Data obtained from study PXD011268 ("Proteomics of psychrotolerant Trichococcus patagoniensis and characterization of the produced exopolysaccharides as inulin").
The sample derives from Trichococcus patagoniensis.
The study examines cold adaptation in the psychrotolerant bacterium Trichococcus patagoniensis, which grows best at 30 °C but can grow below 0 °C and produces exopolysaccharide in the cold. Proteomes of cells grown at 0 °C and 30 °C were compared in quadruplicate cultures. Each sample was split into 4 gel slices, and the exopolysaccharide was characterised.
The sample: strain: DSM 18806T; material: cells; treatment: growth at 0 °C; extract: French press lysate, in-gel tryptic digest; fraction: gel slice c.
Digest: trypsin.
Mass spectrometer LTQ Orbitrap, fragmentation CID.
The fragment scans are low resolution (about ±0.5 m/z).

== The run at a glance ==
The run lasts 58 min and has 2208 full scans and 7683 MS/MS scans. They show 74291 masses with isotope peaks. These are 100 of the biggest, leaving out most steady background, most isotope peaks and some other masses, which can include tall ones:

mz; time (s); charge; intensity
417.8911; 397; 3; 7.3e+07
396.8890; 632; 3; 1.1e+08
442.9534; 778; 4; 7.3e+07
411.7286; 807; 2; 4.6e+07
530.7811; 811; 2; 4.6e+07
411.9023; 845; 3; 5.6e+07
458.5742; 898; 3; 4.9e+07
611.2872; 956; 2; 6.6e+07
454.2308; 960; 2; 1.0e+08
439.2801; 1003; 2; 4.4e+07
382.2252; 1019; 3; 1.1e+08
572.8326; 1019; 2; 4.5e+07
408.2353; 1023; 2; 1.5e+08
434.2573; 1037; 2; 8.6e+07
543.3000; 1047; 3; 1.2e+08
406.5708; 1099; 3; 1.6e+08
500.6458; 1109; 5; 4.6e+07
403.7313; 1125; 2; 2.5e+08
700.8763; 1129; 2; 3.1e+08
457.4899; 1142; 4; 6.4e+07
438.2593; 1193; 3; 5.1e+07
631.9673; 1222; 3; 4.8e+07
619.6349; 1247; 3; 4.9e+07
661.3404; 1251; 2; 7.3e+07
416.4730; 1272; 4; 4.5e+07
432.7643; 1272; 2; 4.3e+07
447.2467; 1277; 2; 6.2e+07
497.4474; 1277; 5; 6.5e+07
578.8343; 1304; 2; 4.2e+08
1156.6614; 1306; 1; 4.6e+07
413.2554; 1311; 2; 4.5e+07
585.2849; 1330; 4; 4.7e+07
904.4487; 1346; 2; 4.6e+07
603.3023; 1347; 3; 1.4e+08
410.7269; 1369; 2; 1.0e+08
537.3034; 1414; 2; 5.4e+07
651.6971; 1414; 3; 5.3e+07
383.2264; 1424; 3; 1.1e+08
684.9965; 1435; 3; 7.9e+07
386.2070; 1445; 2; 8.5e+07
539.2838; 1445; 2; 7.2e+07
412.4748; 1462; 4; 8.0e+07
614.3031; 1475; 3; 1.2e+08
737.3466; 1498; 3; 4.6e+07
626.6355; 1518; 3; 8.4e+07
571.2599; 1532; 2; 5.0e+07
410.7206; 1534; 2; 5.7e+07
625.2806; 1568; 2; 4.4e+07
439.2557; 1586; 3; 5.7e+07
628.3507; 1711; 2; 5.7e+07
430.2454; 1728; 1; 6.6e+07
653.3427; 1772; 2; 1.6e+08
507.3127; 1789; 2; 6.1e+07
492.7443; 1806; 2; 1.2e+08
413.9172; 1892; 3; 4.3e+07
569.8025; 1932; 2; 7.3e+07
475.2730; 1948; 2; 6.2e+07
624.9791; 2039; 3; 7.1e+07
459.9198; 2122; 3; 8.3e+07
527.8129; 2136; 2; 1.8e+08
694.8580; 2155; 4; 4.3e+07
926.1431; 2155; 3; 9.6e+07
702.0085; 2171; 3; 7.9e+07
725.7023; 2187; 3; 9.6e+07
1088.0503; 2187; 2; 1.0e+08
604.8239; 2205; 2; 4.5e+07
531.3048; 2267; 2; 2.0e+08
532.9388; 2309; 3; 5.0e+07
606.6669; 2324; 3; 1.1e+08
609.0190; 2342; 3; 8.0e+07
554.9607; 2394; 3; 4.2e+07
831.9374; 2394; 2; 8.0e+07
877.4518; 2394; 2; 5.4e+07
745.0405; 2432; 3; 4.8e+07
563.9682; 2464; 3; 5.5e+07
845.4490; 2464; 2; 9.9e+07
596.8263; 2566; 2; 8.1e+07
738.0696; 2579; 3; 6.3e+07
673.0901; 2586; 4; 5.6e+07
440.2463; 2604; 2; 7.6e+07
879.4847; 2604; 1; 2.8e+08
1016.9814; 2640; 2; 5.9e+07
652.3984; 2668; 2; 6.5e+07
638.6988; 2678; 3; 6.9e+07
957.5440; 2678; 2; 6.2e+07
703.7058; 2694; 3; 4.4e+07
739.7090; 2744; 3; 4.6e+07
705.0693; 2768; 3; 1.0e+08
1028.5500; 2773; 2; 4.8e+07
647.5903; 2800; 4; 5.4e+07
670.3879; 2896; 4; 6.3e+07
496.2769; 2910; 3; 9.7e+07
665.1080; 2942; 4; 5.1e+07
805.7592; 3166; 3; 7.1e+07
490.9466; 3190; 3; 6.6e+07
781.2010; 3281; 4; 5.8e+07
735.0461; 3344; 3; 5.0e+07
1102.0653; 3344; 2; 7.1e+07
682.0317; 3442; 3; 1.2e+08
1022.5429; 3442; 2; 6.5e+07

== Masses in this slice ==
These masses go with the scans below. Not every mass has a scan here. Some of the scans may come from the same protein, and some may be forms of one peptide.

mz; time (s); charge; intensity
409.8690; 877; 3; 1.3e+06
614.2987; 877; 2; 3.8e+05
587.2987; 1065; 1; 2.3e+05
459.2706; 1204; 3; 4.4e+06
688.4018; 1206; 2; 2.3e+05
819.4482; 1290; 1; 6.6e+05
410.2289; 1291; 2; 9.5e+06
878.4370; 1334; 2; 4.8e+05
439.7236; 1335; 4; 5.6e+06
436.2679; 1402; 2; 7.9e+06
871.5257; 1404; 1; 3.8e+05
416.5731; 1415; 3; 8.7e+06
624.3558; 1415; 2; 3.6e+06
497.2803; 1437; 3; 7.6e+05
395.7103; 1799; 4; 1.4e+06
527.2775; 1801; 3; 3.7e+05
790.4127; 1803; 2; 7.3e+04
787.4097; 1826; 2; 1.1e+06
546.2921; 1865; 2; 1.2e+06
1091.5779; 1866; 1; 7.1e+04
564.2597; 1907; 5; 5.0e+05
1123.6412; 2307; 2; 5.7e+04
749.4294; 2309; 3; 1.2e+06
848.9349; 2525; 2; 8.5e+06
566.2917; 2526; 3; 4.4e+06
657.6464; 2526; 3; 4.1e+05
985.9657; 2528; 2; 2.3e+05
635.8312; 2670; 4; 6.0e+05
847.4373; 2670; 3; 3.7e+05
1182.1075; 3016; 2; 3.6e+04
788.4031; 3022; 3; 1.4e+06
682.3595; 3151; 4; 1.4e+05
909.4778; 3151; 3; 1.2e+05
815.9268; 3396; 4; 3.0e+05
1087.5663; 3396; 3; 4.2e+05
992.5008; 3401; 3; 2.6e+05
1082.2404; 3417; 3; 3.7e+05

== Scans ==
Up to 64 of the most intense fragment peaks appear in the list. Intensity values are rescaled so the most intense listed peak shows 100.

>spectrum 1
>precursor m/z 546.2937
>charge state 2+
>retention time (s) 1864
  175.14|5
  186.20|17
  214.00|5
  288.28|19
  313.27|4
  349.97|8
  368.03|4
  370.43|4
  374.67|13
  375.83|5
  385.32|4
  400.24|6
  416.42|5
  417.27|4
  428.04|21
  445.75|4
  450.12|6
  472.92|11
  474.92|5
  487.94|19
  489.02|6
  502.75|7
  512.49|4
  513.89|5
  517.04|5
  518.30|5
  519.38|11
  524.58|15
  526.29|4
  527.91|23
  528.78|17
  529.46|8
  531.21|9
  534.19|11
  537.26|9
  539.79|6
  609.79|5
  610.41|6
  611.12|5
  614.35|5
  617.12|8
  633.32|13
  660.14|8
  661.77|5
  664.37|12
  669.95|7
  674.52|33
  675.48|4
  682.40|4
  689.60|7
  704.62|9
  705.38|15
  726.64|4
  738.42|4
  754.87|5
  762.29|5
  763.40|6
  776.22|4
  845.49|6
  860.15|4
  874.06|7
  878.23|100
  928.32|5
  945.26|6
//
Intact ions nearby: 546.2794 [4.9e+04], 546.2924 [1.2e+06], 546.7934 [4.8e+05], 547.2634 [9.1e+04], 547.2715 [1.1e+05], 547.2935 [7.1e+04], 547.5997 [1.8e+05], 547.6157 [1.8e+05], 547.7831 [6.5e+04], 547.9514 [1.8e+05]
Interpretation: NVDVIEGFAK (0.99)
Source protein: NADPH-glutathione reductase (C8U37_10558, A0A2T5IMX3)
Explained peaks: 214.00: b2; 428.04: b4; 534.19: y5-NH3; 537.26: parent-H2O²⁺; 664.37: y6; 763.40: y7; 878.23: y8; 928.32: b9-NH3; 945.26: b9

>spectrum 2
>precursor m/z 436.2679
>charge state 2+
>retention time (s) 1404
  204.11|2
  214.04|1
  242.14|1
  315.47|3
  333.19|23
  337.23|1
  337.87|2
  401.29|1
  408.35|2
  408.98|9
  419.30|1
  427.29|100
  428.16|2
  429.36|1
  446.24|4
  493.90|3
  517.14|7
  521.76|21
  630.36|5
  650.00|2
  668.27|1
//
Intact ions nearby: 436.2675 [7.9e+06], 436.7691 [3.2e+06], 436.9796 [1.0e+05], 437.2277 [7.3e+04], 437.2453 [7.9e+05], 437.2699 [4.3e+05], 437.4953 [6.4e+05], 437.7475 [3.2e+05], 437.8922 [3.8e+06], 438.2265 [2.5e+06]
Interpretation: QLIAIEGK (0.99)
Source protein: 3-deoxy-D-arabinoheptulosonate-7-phosphate synthase (C8U37_10596, A0A2T5IN00)
Explained peaks: 204.11: y2; 242.14: b2; 333.19: y3; 337.23: b3-H2O; 427.29: parent-H2O²⁺; 446.24: y4; 517.14: y5; 630.36: y6

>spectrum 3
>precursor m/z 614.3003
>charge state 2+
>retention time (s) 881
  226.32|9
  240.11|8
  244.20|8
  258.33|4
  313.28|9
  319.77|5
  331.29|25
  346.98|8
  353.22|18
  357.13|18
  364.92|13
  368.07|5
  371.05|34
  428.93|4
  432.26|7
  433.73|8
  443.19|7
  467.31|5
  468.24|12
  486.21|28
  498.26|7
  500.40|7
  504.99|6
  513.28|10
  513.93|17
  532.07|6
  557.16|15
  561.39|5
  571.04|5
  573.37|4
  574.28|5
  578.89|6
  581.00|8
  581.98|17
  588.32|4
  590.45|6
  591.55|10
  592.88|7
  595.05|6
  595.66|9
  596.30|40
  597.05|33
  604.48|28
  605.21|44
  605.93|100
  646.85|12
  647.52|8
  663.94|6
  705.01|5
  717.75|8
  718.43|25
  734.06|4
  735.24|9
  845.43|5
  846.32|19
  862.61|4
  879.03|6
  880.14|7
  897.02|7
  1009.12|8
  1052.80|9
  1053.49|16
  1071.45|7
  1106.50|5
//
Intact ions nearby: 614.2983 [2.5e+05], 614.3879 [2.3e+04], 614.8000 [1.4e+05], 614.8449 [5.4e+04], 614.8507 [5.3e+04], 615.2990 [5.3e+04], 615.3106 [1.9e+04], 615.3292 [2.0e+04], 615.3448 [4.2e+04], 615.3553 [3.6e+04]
Interpretation: NSYQAGFERR (0.99)
Source protein: NADPH-glutathione reductase (C8U37_10558, A0A2T5IMX3)
Explained peaks: 313.28: y2-H2O; 331.29: y2; 364.92: b3; 432.26: y7²⁺; 443.19: y3-NH3; 513.93: y8²⁺; 557.16: y9²⁺; 590.45: y4-NH3; 605.21: parent-H2O²⁺; 718.43: y6-NH3; 735.24: y6; 845.43: y7-H2O; 1053.49: b9

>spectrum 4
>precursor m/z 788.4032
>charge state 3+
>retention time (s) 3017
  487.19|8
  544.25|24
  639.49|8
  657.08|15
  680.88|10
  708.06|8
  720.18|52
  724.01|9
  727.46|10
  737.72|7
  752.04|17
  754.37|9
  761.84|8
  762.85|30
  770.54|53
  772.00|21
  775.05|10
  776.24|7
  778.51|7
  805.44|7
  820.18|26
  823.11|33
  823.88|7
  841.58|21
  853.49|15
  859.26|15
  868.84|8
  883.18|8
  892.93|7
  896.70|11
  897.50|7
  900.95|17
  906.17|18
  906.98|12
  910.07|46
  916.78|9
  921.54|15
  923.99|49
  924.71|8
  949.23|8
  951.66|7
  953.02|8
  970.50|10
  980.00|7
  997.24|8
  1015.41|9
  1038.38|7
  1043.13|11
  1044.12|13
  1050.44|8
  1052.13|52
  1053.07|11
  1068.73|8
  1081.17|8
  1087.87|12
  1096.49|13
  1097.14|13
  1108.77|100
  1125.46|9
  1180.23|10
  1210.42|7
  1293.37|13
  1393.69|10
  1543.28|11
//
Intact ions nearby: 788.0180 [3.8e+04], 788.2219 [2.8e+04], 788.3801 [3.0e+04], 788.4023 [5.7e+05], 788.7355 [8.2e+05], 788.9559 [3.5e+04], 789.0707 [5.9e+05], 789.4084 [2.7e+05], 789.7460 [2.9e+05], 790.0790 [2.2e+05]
Interpretation: AVSFFEAATPEYTEYIGQVIK (0.99)
Source protein: Serine hydroxymethyltransferase (glyA, A0A2T5IN50)
Explained peaks: 487.19: y4; 544.25: y5; 657.08: y6 or b12²⁺; 680.88: b6; 720.18: y12²⁺; 724.01: a7; 752.04: b7; 761.84: y13-H2O²⁺; 770.54: y13²⁺; 772.00: b14²⁺; 820.18: y7; 823.11: b8; 841.58: y15²⁺; 853.49: b15²⁺; 906.17: y16²⁺ or b9-H2O; 910.07: b16²⁺; 923.99: b9; 949.23: y8; 980.00: y17²⁺; 1050.44: y9; 1052.13: b19²⁺; 1087.87: y19-H2O²⁺; 1097.14: y19²⁺; 1108.77: b20²⁺; 1543.28: b14

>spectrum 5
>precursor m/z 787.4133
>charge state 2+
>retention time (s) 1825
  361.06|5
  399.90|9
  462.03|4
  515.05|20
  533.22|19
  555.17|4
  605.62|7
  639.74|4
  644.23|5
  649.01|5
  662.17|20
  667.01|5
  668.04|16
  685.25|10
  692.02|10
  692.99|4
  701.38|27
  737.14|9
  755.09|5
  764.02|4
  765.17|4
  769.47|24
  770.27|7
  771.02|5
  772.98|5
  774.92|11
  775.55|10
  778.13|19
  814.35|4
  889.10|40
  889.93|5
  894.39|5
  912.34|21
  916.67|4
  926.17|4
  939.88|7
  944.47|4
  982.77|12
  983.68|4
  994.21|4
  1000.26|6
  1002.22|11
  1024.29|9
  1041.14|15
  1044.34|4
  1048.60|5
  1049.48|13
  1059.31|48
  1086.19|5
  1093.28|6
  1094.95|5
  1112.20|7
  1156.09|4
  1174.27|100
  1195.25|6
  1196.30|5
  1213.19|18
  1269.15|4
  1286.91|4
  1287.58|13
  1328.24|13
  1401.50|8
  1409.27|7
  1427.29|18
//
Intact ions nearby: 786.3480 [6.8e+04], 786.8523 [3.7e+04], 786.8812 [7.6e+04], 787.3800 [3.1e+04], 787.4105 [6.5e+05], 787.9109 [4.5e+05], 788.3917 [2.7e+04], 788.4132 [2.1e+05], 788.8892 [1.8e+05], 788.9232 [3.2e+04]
Interpretation: TANIDGLNIEATDVK (0.99)
Source protein: NADPH-glutathione reductase (C8U37_10558, A0A2T5IMX3)
Explained peaks: 361.06: y3; 399.90: b4; 462.03: y4; 515.05: b5; 533.22: y5; 555.17: b6-NH3; 662.17: y6; 667.01: b7-H2O; 668.04: b7-NH3; 685.25: b7; 701.38: y13²⁺; 737.14: y14²⁺; 778.13: parent-H2O²⁺; 889.10: y8; 889.93: y8+i; 912.34: b9; 1002.22: y9; 1024.29: b10-NH3; 1041.14: b10; 1059.31: y10; 1112.20: b11; 1174.27: y11; 1195.25: b12-H2O; 1213.19: b12; 1287.58: y12; 1328.24: b13; 1401.50: y13; 1409.27: b14-H2O; 1427.29: b14

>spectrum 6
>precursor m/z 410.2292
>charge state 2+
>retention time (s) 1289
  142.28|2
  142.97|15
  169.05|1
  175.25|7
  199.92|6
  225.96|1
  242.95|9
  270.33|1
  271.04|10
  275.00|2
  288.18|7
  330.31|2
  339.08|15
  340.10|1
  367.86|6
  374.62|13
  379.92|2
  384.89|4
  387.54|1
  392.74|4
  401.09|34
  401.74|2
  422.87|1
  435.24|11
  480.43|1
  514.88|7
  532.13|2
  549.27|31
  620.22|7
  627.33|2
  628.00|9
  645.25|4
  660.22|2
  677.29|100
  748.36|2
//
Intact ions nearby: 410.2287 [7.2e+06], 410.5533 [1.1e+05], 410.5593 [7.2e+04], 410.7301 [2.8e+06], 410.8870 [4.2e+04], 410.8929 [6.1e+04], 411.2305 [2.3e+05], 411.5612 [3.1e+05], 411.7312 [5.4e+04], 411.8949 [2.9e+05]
Interpretation: AAGANFLR (0.99)
Source protein: 3-deoxy-D-arabinoheptulosonate-7-phosphate synthase (C8U37_10596, A0A2T5IN00)
Explained peaks: 142.97: b2; 199.92: b3; 271.04: b4; 288.18: y2; 339.08: y6²⁺; 374.62: y7²⁺; 401.09: parent-H2O²⁺; 435.24: y3; 532.13: b6; 549.27: y4; 620.22: y5; 627.33: b7-H2O; 645.25: b7; 677.29: y6

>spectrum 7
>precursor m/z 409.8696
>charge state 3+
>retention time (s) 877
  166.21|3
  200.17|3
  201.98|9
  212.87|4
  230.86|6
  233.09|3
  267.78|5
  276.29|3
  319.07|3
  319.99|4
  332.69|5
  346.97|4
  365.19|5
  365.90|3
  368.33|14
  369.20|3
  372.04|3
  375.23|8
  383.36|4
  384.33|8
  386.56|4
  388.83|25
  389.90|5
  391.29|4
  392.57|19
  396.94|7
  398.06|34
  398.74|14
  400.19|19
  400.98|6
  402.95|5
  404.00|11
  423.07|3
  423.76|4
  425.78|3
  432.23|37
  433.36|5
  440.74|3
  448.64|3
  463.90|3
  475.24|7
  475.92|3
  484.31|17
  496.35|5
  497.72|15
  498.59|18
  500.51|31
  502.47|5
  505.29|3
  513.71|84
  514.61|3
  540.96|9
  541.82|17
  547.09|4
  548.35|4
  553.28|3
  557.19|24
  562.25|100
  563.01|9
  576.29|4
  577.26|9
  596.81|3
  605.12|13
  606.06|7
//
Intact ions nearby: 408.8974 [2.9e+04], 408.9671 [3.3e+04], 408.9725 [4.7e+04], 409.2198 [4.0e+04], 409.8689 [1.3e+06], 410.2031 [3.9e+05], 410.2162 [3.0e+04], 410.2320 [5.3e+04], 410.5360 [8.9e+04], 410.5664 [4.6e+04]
The same neutral mass as scan 3, in a different charge state and at about the same time. Shared peaks include scan 3's b3, y7²⁺, y8²⁺ and y9²⁺.
Interpretation: NSYQAGFERR (0.99)
Source protein: NADPH-glutathione reductase (C8U37_10558, A0A2T5IMX3)
Explained peaks: 201.98: b2; 365.19: b3; 368.33: y6²⁺; 404.00: parent-H2O³⁺; 432.23: y7²⁺; 513.71: y8²⁺; 557.19: y9²⁺

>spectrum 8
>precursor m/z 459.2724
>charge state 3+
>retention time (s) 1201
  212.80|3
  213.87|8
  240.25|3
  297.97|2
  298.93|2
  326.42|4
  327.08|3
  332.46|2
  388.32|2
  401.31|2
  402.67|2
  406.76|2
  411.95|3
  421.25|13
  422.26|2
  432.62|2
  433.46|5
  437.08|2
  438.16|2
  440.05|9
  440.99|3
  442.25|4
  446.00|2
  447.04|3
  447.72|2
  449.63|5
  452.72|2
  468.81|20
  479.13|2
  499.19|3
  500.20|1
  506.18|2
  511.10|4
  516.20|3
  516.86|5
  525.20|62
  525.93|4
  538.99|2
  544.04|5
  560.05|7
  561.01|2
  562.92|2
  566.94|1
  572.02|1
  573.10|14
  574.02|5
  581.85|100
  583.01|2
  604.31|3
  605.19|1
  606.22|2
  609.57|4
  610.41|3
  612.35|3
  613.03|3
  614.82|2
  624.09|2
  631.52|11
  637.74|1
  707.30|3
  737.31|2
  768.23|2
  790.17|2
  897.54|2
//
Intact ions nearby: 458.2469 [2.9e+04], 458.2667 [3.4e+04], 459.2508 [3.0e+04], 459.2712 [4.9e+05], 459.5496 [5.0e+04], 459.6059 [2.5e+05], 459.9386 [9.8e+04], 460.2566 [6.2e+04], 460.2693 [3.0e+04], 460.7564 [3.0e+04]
Interpretation: GGVILAKEEFGKK (0.99)
Source protein: Serine hydroxymethyltransferase (glyA, A0A2T5IN50)
Explained peaks: 213.87: b3; 327.08: b4; 421.25: y11³⁺; 468.81: y8²⁺; 479.13: y4; 511.10: b6; 525.20: y9²⁺; 573.10: y10-NH3²⁺ or y10-H2O²⁺; 581.85: y10²⁺; 631.52: y11²⁺

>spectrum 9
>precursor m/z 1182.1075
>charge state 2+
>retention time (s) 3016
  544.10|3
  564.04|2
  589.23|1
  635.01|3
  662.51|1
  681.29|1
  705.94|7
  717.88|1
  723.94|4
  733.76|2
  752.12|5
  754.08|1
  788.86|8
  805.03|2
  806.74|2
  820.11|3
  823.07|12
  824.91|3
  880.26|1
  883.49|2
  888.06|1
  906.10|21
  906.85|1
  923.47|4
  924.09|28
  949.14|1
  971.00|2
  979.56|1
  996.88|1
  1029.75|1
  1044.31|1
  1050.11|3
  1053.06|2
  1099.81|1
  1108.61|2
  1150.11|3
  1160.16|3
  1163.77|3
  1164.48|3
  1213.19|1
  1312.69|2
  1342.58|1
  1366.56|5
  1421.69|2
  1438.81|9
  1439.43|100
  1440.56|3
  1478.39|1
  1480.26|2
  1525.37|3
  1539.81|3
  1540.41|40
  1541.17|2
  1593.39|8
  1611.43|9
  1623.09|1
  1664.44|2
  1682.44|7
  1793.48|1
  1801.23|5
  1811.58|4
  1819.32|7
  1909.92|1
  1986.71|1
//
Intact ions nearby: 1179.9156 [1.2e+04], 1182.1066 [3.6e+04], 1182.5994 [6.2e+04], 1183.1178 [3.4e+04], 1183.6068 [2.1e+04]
The same neutral mass as scan 4, in a different charge state and at about the same time. Shared peaks include scan 4's b7, b8, b9, y5, y7 and y9.
Interpretation: AVSFFEAATPEYTEYIGQVIK (0.99)
Source protein: Serine hydroxymethyltransferase (glyA, A0A2T5IN50)
Explained peaks: 544.10: y5; 723.94: a7; 752.12: b7; 805.03: b8-H2O; 820.11: y7; 823.07: b8; 906.10: b9-H2O or y16²⁺; 924.09: b9; 1050.11: y9; 1150.11: b11; 1439.43: y12; 1440.56: y12+i; 1525.37: b14-H2O; 1540.41: y13; 1593.39: y14-H2O; 1611.43: y14; 1664.44: y15-H2O; 1682.44: y15; 1811.58: y16

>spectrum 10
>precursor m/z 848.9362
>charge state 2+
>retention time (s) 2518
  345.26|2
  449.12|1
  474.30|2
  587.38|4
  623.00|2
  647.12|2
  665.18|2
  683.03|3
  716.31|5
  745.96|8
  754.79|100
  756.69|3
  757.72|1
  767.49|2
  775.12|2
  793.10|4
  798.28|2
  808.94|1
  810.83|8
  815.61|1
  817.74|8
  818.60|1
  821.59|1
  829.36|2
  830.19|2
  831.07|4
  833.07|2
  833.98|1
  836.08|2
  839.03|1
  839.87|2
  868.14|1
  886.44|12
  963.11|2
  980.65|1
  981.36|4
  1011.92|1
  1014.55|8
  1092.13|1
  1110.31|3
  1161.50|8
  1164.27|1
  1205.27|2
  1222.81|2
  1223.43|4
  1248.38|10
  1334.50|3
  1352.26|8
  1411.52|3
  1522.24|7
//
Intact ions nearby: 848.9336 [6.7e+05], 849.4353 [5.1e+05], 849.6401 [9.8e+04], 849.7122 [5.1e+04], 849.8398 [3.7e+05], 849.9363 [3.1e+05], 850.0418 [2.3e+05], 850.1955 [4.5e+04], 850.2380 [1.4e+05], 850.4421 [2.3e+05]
Interpretation: TSPYSFQGLELEGLR (0.99)
Source protein: 3-deoxy-D-arabinoheptulosonate-7-phosphate synthase (C8U37_10596, A0A2T5IN00)
Explained peaks: 345.26: y3; 474.30: y4; 587.38: y5; 665.18: b6-H2O; 683.03: b6; 716.31: y6; 745.96: y13-H2O²⁺; 754.79: y13²⁺; 793.10: b7-H2O; 829.36: y7; 886.44: y8; 981.36: b9; 1014.55: y9; 1110.31: b10; 1161.50: y10; 1205.27: b11-H2O; 1223.43: b11; 1248.38: y11; 1334.50: b12-H2O; 1352.26: b12; 1411.52: y12

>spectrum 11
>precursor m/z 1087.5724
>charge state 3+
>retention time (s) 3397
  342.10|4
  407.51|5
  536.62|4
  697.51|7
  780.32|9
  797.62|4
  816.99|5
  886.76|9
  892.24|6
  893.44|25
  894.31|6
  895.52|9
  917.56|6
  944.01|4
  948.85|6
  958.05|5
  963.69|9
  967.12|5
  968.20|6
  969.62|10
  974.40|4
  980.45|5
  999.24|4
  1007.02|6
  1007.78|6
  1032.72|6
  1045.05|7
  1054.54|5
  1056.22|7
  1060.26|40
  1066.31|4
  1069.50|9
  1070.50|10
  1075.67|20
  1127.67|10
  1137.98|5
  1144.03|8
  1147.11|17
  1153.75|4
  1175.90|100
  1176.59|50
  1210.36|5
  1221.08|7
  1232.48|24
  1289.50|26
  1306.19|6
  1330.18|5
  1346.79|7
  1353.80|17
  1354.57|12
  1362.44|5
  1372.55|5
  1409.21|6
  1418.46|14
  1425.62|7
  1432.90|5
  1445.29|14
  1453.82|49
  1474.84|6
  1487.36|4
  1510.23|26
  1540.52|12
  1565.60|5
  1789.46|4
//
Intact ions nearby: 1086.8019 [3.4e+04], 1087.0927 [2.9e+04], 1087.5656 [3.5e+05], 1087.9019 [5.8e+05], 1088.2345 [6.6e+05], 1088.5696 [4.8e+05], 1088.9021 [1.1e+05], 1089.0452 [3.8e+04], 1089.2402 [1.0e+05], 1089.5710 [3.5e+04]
Interpretation: QLIAQENLPM[Oxidation]FGIC[Carbamidomethyl]LGHQLISLAGGATTYK (0.99)
Source protein: Carbamoyl phosphate synthase small chain (carA, A0A2T5IN89)
Explained peaks: 780.32: b7-NH3; 886.76: y17-H2O²⁺; 893.44: b8-NH3; 894.31: b8-NH3+i; 895.52: y17²⁺; 963.69: y27-H2O³⁺; 969.62: y27³⁺; 980.45: y19²⁺; 1127.67: y21²⁺; 1147.11: b20²⁺; 1175.90: y22²⁺; 1232.48: y23²⁺; 1289.50: y24²⁺; 1409.21: y26-H2O²⁺; 1418.46: y26²⁺; 1425.62: b27²⁺; 1453.82: y27²⁺; 1510.23: y28²⁺

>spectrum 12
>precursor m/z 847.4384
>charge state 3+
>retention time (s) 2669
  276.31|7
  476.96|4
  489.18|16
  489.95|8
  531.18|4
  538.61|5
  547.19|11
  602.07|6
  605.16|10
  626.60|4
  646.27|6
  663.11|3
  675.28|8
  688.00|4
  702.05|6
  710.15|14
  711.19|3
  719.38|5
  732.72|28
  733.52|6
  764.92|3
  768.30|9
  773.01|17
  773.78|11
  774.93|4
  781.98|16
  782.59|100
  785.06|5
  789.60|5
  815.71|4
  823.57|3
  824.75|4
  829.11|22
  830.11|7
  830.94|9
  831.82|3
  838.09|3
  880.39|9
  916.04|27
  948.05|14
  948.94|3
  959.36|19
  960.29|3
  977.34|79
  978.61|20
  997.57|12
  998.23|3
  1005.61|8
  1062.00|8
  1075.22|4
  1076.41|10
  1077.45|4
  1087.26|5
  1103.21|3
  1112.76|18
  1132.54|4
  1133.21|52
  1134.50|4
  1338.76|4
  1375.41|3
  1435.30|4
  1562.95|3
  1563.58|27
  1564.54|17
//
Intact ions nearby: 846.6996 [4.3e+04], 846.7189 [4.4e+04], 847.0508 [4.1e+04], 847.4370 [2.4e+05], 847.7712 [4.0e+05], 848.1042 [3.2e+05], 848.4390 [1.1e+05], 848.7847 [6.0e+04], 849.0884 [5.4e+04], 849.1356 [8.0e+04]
Interpretation: STKTLDEALKDFDVPGIYGVDTR (0.99)
Source protein: Carbamoyl phosphate synthase small chain (carA, A0A2T5IN89)
Explained peaks: 489.18: y9²⁺ or b13³⁺; 531.18: b5; 538.61: y10²⁺; 547.19: y5; 646.27: b6; 675.28: b12²⁺; 710.15: y6; 711.19: y6+i; 732.72: b13²⁺; 782.59: b14²⁺; 829.11: b8-NH3; 830.11: b8-NH3+i; 830.94: b15²⁺; 880.39: y8; 916.04: b17²⁺; 948.05: y17²⁺; 959.36: b9; 977.34: y9; 997.57: b18²⁺; 1005.61: y18²⁺; 1062.00: y19²⁺; 1076.41: y10; 1077.45: y10+i; 1087.26: b10; 1112.76: y20²⁺; 1133.21: b21²⁺; 1563.58: b14; 1564.54: b14+i

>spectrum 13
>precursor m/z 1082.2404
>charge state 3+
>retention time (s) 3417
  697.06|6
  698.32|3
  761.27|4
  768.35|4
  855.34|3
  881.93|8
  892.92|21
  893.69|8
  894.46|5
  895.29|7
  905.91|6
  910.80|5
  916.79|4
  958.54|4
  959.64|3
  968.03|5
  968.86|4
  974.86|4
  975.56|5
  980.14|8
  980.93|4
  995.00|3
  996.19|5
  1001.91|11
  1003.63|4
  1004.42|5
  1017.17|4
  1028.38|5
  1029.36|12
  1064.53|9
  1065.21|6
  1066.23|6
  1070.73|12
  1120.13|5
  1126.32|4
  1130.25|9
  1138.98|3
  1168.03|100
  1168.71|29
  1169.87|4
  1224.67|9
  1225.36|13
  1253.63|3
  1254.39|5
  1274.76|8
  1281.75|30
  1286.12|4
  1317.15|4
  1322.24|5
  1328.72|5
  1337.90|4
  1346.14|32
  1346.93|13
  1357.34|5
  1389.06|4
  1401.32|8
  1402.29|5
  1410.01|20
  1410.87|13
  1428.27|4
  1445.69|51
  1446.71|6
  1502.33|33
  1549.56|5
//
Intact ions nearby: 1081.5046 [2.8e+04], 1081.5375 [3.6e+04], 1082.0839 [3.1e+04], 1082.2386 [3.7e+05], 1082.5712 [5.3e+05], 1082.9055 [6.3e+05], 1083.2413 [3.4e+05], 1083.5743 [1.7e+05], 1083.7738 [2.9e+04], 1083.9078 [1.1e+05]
Compared with scan 11, the neutral mass is about 16.00 Da lighter. Shifted by that mass, divided by the ion's charge: that scan's y22²⁺ to 1168.03, y23²⁺ to 1224.67, y24²⁺ to 1281.75, y26²⁺ to 1410.01, y27²⁺ to 1445.69.
Interpretation: QLIAQENLPMFGIC[Carbamidomethyl]LGHQLISLAGGATTYK (0.99)
Source protein: Carbamoyl phosphate synthase small chain (carA, A0A2T5IN89)
Explained peaks: 768.35: y8; 1001.91: y28³⁺; 1064.53: y11-NH3; 1130.25: b20-H2O²⁺; 1168.03: y22²⁺; 1224.67: y23²⁺; 1274.76: b23²⁺; 1281.75: y24²⁺; 1346.14: y25²⁺; 1401.32: y26-H2O²⁺; 1410.01: y26²⁺; 1445.69: y27²⁺; 1502.33: y28²⁺

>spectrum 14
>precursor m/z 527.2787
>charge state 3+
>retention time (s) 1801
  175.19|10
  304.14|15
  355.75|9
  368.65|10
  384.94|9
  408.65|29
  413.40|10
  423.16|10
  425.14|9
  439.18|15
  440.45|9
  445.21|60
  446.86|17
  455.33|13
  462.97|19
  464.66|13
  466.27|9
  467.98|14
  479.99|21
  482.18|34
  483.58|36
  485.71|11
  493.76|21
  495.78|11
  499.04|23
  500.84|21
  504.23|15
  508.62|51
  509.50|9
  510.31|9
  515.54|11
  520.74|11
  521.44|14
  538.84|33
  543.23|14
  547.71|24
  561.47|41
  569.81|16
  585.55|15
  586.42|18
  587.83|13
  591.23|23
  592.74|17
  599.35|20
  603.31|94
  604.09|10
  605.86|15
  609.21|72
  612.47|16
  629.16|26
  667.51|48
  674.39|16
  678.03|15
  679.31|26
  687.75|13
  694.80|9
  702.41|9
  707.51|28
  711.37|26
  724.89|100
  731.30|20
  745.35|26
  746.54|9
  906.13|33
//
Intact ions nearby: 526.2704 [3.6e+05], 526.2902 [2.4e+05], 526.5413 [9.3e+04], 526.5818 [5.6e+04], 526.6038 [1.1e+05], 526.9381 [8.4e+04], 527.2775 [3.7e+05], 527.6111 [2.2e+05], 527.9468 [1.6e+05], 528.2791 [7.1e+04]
Interpretation: MDKELFAAIEKER (0.99)
Source protein: Serine hydroxymethyltransferase (glyA, A0A2T5IN50)
Explained peaks: 175.19: y1; 304.14: y2; 408.65: y7²⁺; 482.18: y8²⁺; 483.58: y12³⁺; 504.23: b4; 521.44: parent-H2O³⁺; 538.84: y9²⁺; 543.23: y4-H2O; 561.47: y4; 603.31: y10²⁺; 667.51: y11²⁺; 674.39: y5; 724.89: y12²⁺; 745.35: y6; 746.54: y6+i

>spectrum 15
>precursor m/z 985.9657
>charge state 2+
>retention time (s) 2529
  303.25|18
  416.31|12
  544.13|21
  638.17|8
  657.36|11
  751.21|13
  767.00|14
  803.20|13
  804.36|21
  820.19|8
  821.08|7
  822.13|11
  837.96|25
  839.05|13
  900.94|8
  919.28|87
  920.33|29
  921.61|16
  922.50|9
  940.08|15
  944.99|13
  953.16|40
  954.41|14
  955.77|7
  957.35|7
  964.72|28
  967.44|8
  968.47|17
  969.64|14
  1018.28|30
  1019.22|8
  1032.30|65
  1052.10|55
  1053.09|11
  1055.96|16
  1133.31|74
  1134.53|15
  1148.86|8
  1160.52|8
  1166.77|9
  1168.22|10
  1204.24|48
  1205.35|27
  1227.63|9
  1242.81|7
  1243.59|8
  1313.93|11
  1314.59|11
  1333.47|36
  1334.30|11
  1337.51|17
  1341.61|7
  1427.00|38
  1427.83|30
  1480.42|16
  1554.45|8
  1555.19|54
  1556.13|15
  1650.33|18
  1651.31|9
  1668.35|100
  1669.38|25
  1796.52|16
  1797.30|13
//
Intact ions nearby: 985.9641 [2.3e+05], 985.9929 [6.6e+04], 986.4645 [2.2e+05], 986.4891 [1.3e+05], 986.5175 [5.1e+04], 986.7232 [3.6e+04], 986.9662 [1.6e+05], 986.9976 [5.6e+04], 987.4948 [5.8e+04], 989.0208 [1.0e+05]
Interpretation: FVDEFEADVDM[Oxidation]IQIGAR (0.99)
Source protein: 3-deoxy-D-arabinoheptulosonate-7-phosphate synthase (C8U37_10596, A0A2T5IN00)
Explained peaks: 544.13: y5; 638.17: b5; 657.36: y6; 767.00: b6; 804.36: y7; 820.19: b7-H2O; 837.96: b7; 839.05: b7+i; 919.28: y8; 920.33: y8+i; 953.16: b8; 1018.28: y9; 1019.22: y9+i; 1052.10: b9; 1053.09: b9+i; 1133.31: y10; 1204.24: y11; 1205.35: y11+i; 1333.47: y12; 1334.30: y12+i; 1480.42: y13; 1555.19: b13; 1556.13: b13+i; 1668.35: b14; 1669.38: b14+i; 1796.52: b16

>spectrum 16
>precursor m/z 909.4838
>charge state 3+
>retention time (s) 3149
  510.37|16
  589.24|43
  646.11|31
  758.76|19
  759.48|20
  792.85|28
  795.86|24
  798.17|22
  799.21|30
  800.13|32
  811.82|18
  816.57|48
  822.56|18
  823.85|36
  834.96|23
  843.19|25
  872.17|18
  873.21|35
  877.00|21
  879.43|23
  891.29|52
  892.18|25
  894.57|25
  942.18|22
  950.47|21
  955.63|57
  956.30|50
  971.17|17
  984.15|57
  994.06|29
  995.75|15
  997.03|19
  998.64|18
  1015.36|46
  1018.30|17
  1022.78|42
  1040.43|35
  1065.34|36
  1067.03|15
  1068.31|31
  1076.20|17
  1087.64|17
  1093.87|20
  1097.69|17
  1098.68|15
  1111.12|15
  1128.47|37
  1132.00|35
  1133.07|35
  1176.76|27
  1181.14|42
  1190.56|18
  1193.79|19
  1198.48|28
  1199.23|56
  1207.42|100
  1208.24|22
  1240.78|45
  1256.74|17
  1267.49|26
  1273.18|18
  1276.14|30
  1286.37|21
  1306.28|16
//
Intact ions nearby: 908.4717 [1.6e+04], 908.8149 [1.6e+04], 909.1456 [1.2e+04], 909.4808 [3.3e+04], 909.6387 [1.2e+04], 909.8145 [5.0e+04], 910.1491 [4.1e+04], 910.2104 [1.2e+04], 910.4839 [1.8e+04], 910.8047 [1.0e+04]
Interpretation: AGLAPEEVDSVIFGNVLQAGIGQNTAR (0.90)
Source protein: acetyl-CoA C-acetyltransferase (C8U37_11927, A0A2T5IE06)
Explained peaks: 589.24: y5; 646.11: y6; 798.17: y8-H2O; 800.13: b16²⁺; 816.57: y8; 879.43: y17²⁺; 956.30: b19²⁺; 1015.36: y10; 1068.31: b11; 1128.47: y11; 1190.56: b24²⁺; 1207.42: y23²⁺

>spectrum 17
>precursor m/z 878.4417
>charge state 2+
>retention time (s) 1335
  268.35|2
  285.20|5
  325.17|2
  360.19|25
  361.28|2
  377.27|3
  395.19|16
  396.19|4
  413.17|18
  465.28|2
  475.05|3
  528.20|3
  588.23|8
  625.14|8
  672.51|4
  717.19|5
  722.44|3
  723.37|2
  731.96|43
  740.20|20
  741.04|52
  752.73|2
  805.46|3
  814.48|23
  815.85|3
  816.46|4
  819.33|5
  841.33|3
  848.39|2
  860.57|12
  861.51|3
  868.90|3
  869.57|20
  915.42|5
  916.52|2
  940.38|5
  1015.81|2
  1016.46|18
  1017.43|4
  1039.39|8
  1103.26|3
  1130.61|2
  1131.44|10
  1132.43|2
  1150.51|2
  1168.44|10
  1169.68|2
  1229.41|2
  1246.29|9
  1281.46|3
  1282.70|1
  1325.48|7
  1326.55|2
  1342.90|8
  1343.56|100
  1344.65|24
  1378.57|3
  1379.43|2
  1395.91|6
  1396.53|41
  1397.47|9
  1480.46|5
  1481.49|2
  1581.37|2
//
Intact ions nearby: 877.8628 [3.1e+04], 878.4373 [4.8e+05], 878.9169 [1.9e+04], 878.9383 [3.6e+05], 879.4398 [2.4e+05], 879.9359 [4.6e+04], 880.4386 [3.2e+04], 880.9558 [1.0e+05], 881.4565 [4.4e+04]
Interpretation: KFHPDDTVVEIDGQR (0.99)
Source protein: 3-deoxy-D-arabinoheptulosonate-7-phosphate synthase (C8U37_10596, A0A2T5IN00)
Explained peaks: 285.20: y2-H2O; 360.19: y3; 361.28: y3+i; 395.19: b3-H2O; 413.17: b3; 475.05: y4; 588.23: y5; 625.14: b5; 717.19: y6; 731.96: y13-H2O²⁺; 740.20: b6; 741.04: y13²⁺; 814.48: y14²⁺; 841.33: b7; 869.57: parent-H2O²⁺; 915.42: y8; 916.52: y8+i; 940.38: b8; 1016.46: y9; 1017.43: y9+i; 1039.39: b9; 1131.44: y10; 1132.43: y10+i; 1150.51: b10-H2O; 1168.44: b10; 1229.41: y11-NH3; 1246.29: y11; 1281.46: b11; 1325.48: y12-H2O; 1343.56: y12; 1344.65: y12+i; 1378.57: b12-H2O; 1396.53: b12; 1397.47: b12+i; 1480.46: y13; 1481.49: y13+i

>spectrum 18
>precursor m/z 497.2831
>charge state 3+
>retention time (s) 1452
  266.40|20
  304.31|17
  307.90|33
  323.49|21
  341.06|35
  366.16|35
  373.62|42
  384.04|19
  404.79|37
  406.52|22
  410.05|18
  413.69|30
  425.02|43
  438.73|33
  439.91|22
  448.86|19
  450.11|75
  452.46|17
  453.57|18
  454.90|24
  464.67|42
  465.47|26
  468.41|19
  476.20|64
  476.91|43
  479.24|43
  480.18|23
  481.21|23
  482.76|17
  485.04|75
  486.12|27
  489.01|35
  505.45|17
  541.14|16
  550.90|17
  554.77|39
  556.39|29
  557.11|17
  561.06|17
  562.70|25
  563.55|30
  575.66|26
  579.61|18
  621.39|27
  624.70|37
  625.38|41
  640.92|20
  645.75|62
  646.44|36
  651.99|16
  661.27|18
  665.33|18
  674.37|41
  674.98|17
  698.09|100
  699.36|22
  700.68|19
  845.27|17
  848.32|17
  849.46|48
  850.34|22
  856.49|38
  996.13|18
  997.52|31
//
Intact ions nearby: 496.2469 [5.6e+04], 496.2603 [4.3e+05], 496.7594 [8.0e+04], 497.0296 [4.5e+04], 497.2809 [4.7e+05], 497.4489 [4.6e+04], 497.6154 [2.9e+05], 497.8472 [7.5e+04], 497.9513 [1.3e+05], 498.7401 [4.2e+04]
Interpretation: AAVHAITQGFPLHK (0.99)
Source protein: Serine hydroxymethyltransferase (glyA, A0A2T5IN50)
Explained peaks: 413.69: y7²⁺; 425.02: b9²⁺; 450.11: b5 or y12³⁺; 464.67: y8²⁺; 476.20: y4-H2O; 556.39: y10²⁺; 624.70: y11²⁺; 674.37: y12²⁺; 849.46: b9; 850.34: b9+i

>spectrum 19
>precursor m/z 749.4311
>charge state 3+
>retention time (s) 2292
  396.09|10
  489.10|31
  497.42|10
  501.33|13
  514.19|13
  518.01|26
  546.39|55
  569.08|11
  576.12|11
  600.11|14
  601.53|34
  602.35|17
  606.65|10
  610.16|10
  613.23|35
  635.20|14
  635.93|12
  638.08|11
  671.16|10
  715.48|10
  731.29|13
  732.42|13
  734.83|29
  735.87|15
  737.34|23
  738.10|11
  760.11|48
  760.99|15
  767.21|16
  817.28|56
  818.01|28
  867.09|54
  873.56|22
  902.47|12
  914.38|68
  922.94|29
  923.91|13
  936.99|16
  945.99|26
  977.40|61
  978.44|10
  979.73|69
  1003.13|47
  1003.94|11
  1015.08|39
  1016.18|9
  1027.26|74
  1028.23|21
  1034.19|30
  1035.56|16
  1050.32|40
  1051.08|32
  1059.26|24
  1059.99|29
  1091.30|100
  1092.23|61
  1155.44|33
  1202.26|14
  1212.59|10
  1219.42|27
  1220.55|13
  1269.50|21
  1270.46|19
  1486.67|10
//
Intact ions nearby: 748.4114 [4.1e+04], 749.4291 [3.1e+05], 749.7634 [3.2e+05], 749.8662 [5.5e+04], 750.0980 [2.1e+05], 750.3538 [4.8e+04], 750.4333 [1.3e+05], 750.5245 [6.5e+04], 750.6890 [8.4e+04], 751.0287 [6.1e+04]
Interpretation: KLNSAVFPGIQGGPLEHVIAAK (0.99)
Source protein: Serine hydroxymethyltransferase (glyA, A0A2T5IN50)
Explained peaks: 489.10: y9²⁺; 501.33: y5; 514.19: b5 or b10²⁺; 546.39: y11²⁺; 569.08: b11-H2O²⁺; 606.65: b12²⁺; 610.16: y12²⁺; 613.23: b6; 635.20: b13²⁺; 638.08: y6; 731.29: b15-H2O²⁺; 734.83: y15-H2O²⁺; 760.11: b7; 760.99: b7+i; 767.21: y7; 817.28: y16²⁺; 867.09: y17²⁺; 873.56: b17²⁺; 902.47: y18²⁺; 914.38: b9; 922.94: b18²⁺; 945.99: y19²⁺; 977.40: y9; 978.44: y9+i; 979.73: b19²⁺; 1003.13: y20²⁺; 1015.08: b20²⁺; 1027.26: b10; 1028.23: b10+i; 1034.19: y10; 1050.32: b21²⁺; 1059.99: y21²⁺; 1091.30: y11; 1092.23: y11+i; 1155.44: b11; 1212.59: b12; 1219.42: y12; 1220.55: y12+i; 1269.50: b13; 1270.46: b13+i; 1486.67: y15

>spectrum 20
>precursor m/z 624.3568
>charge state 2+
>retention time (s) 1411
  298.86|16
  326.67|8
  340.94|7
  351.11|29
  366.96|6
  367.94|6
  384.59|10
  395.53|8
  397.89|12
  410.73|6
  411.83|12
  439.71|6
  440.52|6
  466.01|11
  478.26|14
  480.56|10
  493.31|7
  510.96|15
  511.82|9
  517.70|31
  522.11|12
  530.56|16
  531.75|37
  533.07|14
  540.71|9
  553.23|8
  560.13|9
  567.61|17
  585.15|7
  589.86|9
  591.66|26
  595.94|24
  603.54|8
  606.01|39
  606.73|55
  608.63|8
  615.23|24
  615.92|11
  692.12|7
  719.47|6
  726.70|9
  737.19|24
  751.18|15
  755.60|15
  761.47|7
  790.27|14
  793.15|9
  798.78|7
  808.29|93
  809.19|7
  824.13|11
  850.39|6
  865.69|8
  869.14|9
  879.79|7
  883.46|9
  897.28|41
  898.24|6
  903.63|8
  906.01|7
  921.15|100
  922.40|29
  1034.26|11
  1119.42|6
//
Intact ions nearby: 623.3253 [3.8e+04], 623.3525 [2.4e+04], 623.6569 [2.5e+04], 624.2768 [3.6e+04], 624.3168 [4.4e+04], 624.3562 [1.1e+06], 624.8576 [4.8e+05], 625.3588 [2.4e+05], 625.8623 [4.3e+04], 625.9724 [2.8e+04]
Compared with scan 8, this peptide measures about 128.10 Da lighter. Shared peaks include that scan's b6. Shifted by that mass, divided by the ion's charge: that scan's y4 to 351.11 (y3 here), y10²⁺ to 517.70 (y9²⁺ here).
Interpretation: GGVILAKEEFGK (0.99)
Source protein: Serine hydroxymethyltransferase (glyA, A0A2T5IN50)
Explained peaks: 351.11: y3; 493.31: b6-H2O; 510.96: b6; 517.70: y9²⁺; 595.94: y11²⁺; 615.23: parent-H2O²⁺; 737.19: y6; 751.18: b8-NH3; 790.27: y7-H2O; 808.29: y7; 809.19: y7+i; 897.28: b9; 898.24: b9+i; 921.15: y8; 1034.26: y9

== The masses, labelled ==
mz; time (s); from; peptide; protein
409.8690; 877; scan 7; NSYQAGFERR; NADPH-glutathione reductase (A0A2T5IMX3)
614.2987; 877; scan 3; NSYQAGFERR; NADPH-glutathione reductase (A0A2T5IMX3)
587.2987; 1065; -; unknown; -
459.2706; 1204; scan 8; GGVILAKEEFGKK; glyA
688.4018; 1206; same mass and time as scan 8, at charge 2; GGVILAKEEFGKK; glyA
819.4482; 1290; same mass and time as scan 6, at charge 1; AAGANFLR; 3-deoxy-D-arabinoheptulosonate-7-phosphate synthase (A0A2T5IN00)
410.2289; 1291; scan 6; AAGANFLR; 3-deoxy-D-arabinoheptulosonate-7-phosphate synthase (A0A2T5IN00)
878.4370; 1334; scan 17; KFHPDDTVVEIDGQR; 3-deoxy-D-arabinoheptulosonate-7-phosphate synthase (A0A2T5IN00)
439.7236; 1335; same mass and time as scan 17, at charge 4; KFHPDDTVVEIDGQR; 3-deoxy-D-arabinoheptulosonate-7-phosphate synthase (A0A2T5IN00)
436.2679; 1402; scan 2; QLIAIEGK; 3-deoxy-D-arabinoheptulosonate-7-phosphate synthase (A0A2T5IN00)
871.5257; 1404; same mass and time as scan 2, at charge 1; QLIAIEGK; 3-deoxy-D-arabinoheptulosonate-7-phosphate synthase (A0A2T5IN00)
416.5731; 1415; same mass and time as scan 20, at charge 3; GGVILAKEEFGK; glyA
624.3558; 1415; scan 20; GGVILAKEEFGK; glyA
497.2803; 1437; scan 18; AAVHAITQGFPLHK; glyA
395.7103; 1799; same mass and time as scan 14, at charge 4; MDKELFAAIEKER; glyA
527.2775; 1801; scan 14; MDKELFAAIEKER; glyA
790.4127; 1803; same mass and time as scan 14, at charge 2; MDKELFAAIEKER; glyA
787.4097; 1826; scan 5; TANIDGLNIEATDVK; NADPH-glutathione reductase (A0A2T5IMX3)
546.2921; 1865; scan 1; NVDVIEGFAK; NADPH-glutathione reductase (A0A2T5IMX3)
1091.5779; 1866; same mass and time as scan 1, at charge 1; NVDVIEGFAK; NADPH-glutathione reductase (A0A2T5IMX3)
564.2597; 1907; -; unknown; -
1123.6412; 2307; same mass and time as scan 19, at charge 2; KLNSAVFPGIQGGPLEHVIAAK; glyA
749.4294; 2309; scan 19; KLNSAVFPGIQGGPLEHVIAAK; glyA
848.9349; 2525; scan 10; TSPYSFQGLELEGLR; 3-deoxy-D-arabinoheptulosonate-7-phosphate synthase (A0A2T5IN00)
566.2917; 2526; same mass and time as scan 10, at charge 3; TSPYSFQGLELEGLR; 3-deoxy-D-arabinoheptulosonate-7-phosphate synthase (A0A2T5IN00)
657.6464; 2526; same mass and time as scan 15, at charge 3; FVDEFEADVDM[Oxidation]IQIGAR; 3-deoxy-D-arabinoheptulosonate-7-phosphate synthase (A0A2T5IN00)
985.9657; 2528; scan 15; FVDEFEADVDM[Oxidation]IQIGAR; 3-deoxy-D-arabinoheptulosonate-7-phosphate synthase (A0A2T5IN00)
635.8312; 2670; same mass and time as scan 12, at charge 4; STKTLDEALKDFDVPGIYGVDTR; carA
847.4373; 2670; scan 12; STKTLDEALKDFDVPGIYGVDTR; carA
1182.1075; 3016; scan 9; AVSFFEAATPEYTEYIGQVIK; glyA
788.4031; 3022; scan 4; AVSFFEAATPEYTEYIGQVIK; glyA
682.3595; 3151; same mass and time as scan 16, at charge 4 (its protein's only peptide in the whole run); AGLAPEEVDSVIFGNVLQAGIGQNTAR; acetyl-CoA C-acetyltransferase (A0A2T5IE06) (rests on one peptide)
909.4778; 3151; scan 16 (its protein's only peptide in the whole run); AGLAPEEVDSVIFGNVLQAGIGQNTAR; acetyl-CoA C-acetyltransferase (A0A2T5IE06) (rests on one peptide)
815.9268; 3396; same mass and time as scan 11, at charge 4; QLIAQENLPM[Oxidation]FGIC[Carbamidomethyl]LGHQLISLAGGATTYK; carA
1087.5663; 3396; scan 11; QLIAQENLPM[Oxidation]FGIC[Carbamidomethyl]LGHQLISLAGGATTYK; carA
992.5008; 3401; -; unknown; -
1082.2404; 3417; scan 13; QLIAQENLPMFGIC[Carbamidomethyl]LGHQLISLAGGATTYK; carA

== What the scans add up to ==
- Scans 1, 3, 5 and 7: 3 peptides of NADPH-glutathione reductase (C8U37_10558, A0A2T5IMX3). These scans cover residues 96-115 and 263-277 of its 449 residues.
- Scans 2, 6, 10, 15 and 17: 5 peptides of 3-deoxy-D-arabinoheptulosonate-7-phosphate synthase (C8U37_10596, A0A2T5IN00). These scans cover residues 75-89, 119-126, 134-148, 170-186 and 328-335 of its 341 residues.
- Scans 4, 8, 9, 14, 18, 19 and 20: 6 peptides of Serine hydroxymethyltransferase (glyA, A0A2T5IN50). These scans cover residues 1-13, 227-281 and 392-405 of its 412 residues.
- Scans 11, 12 and 13: 2 peptides of Carbamoyl phosphate synthase small chain (carA, A0A2T5IN89). These scans cover residues 94-116 and 237-266 of its 366 residues.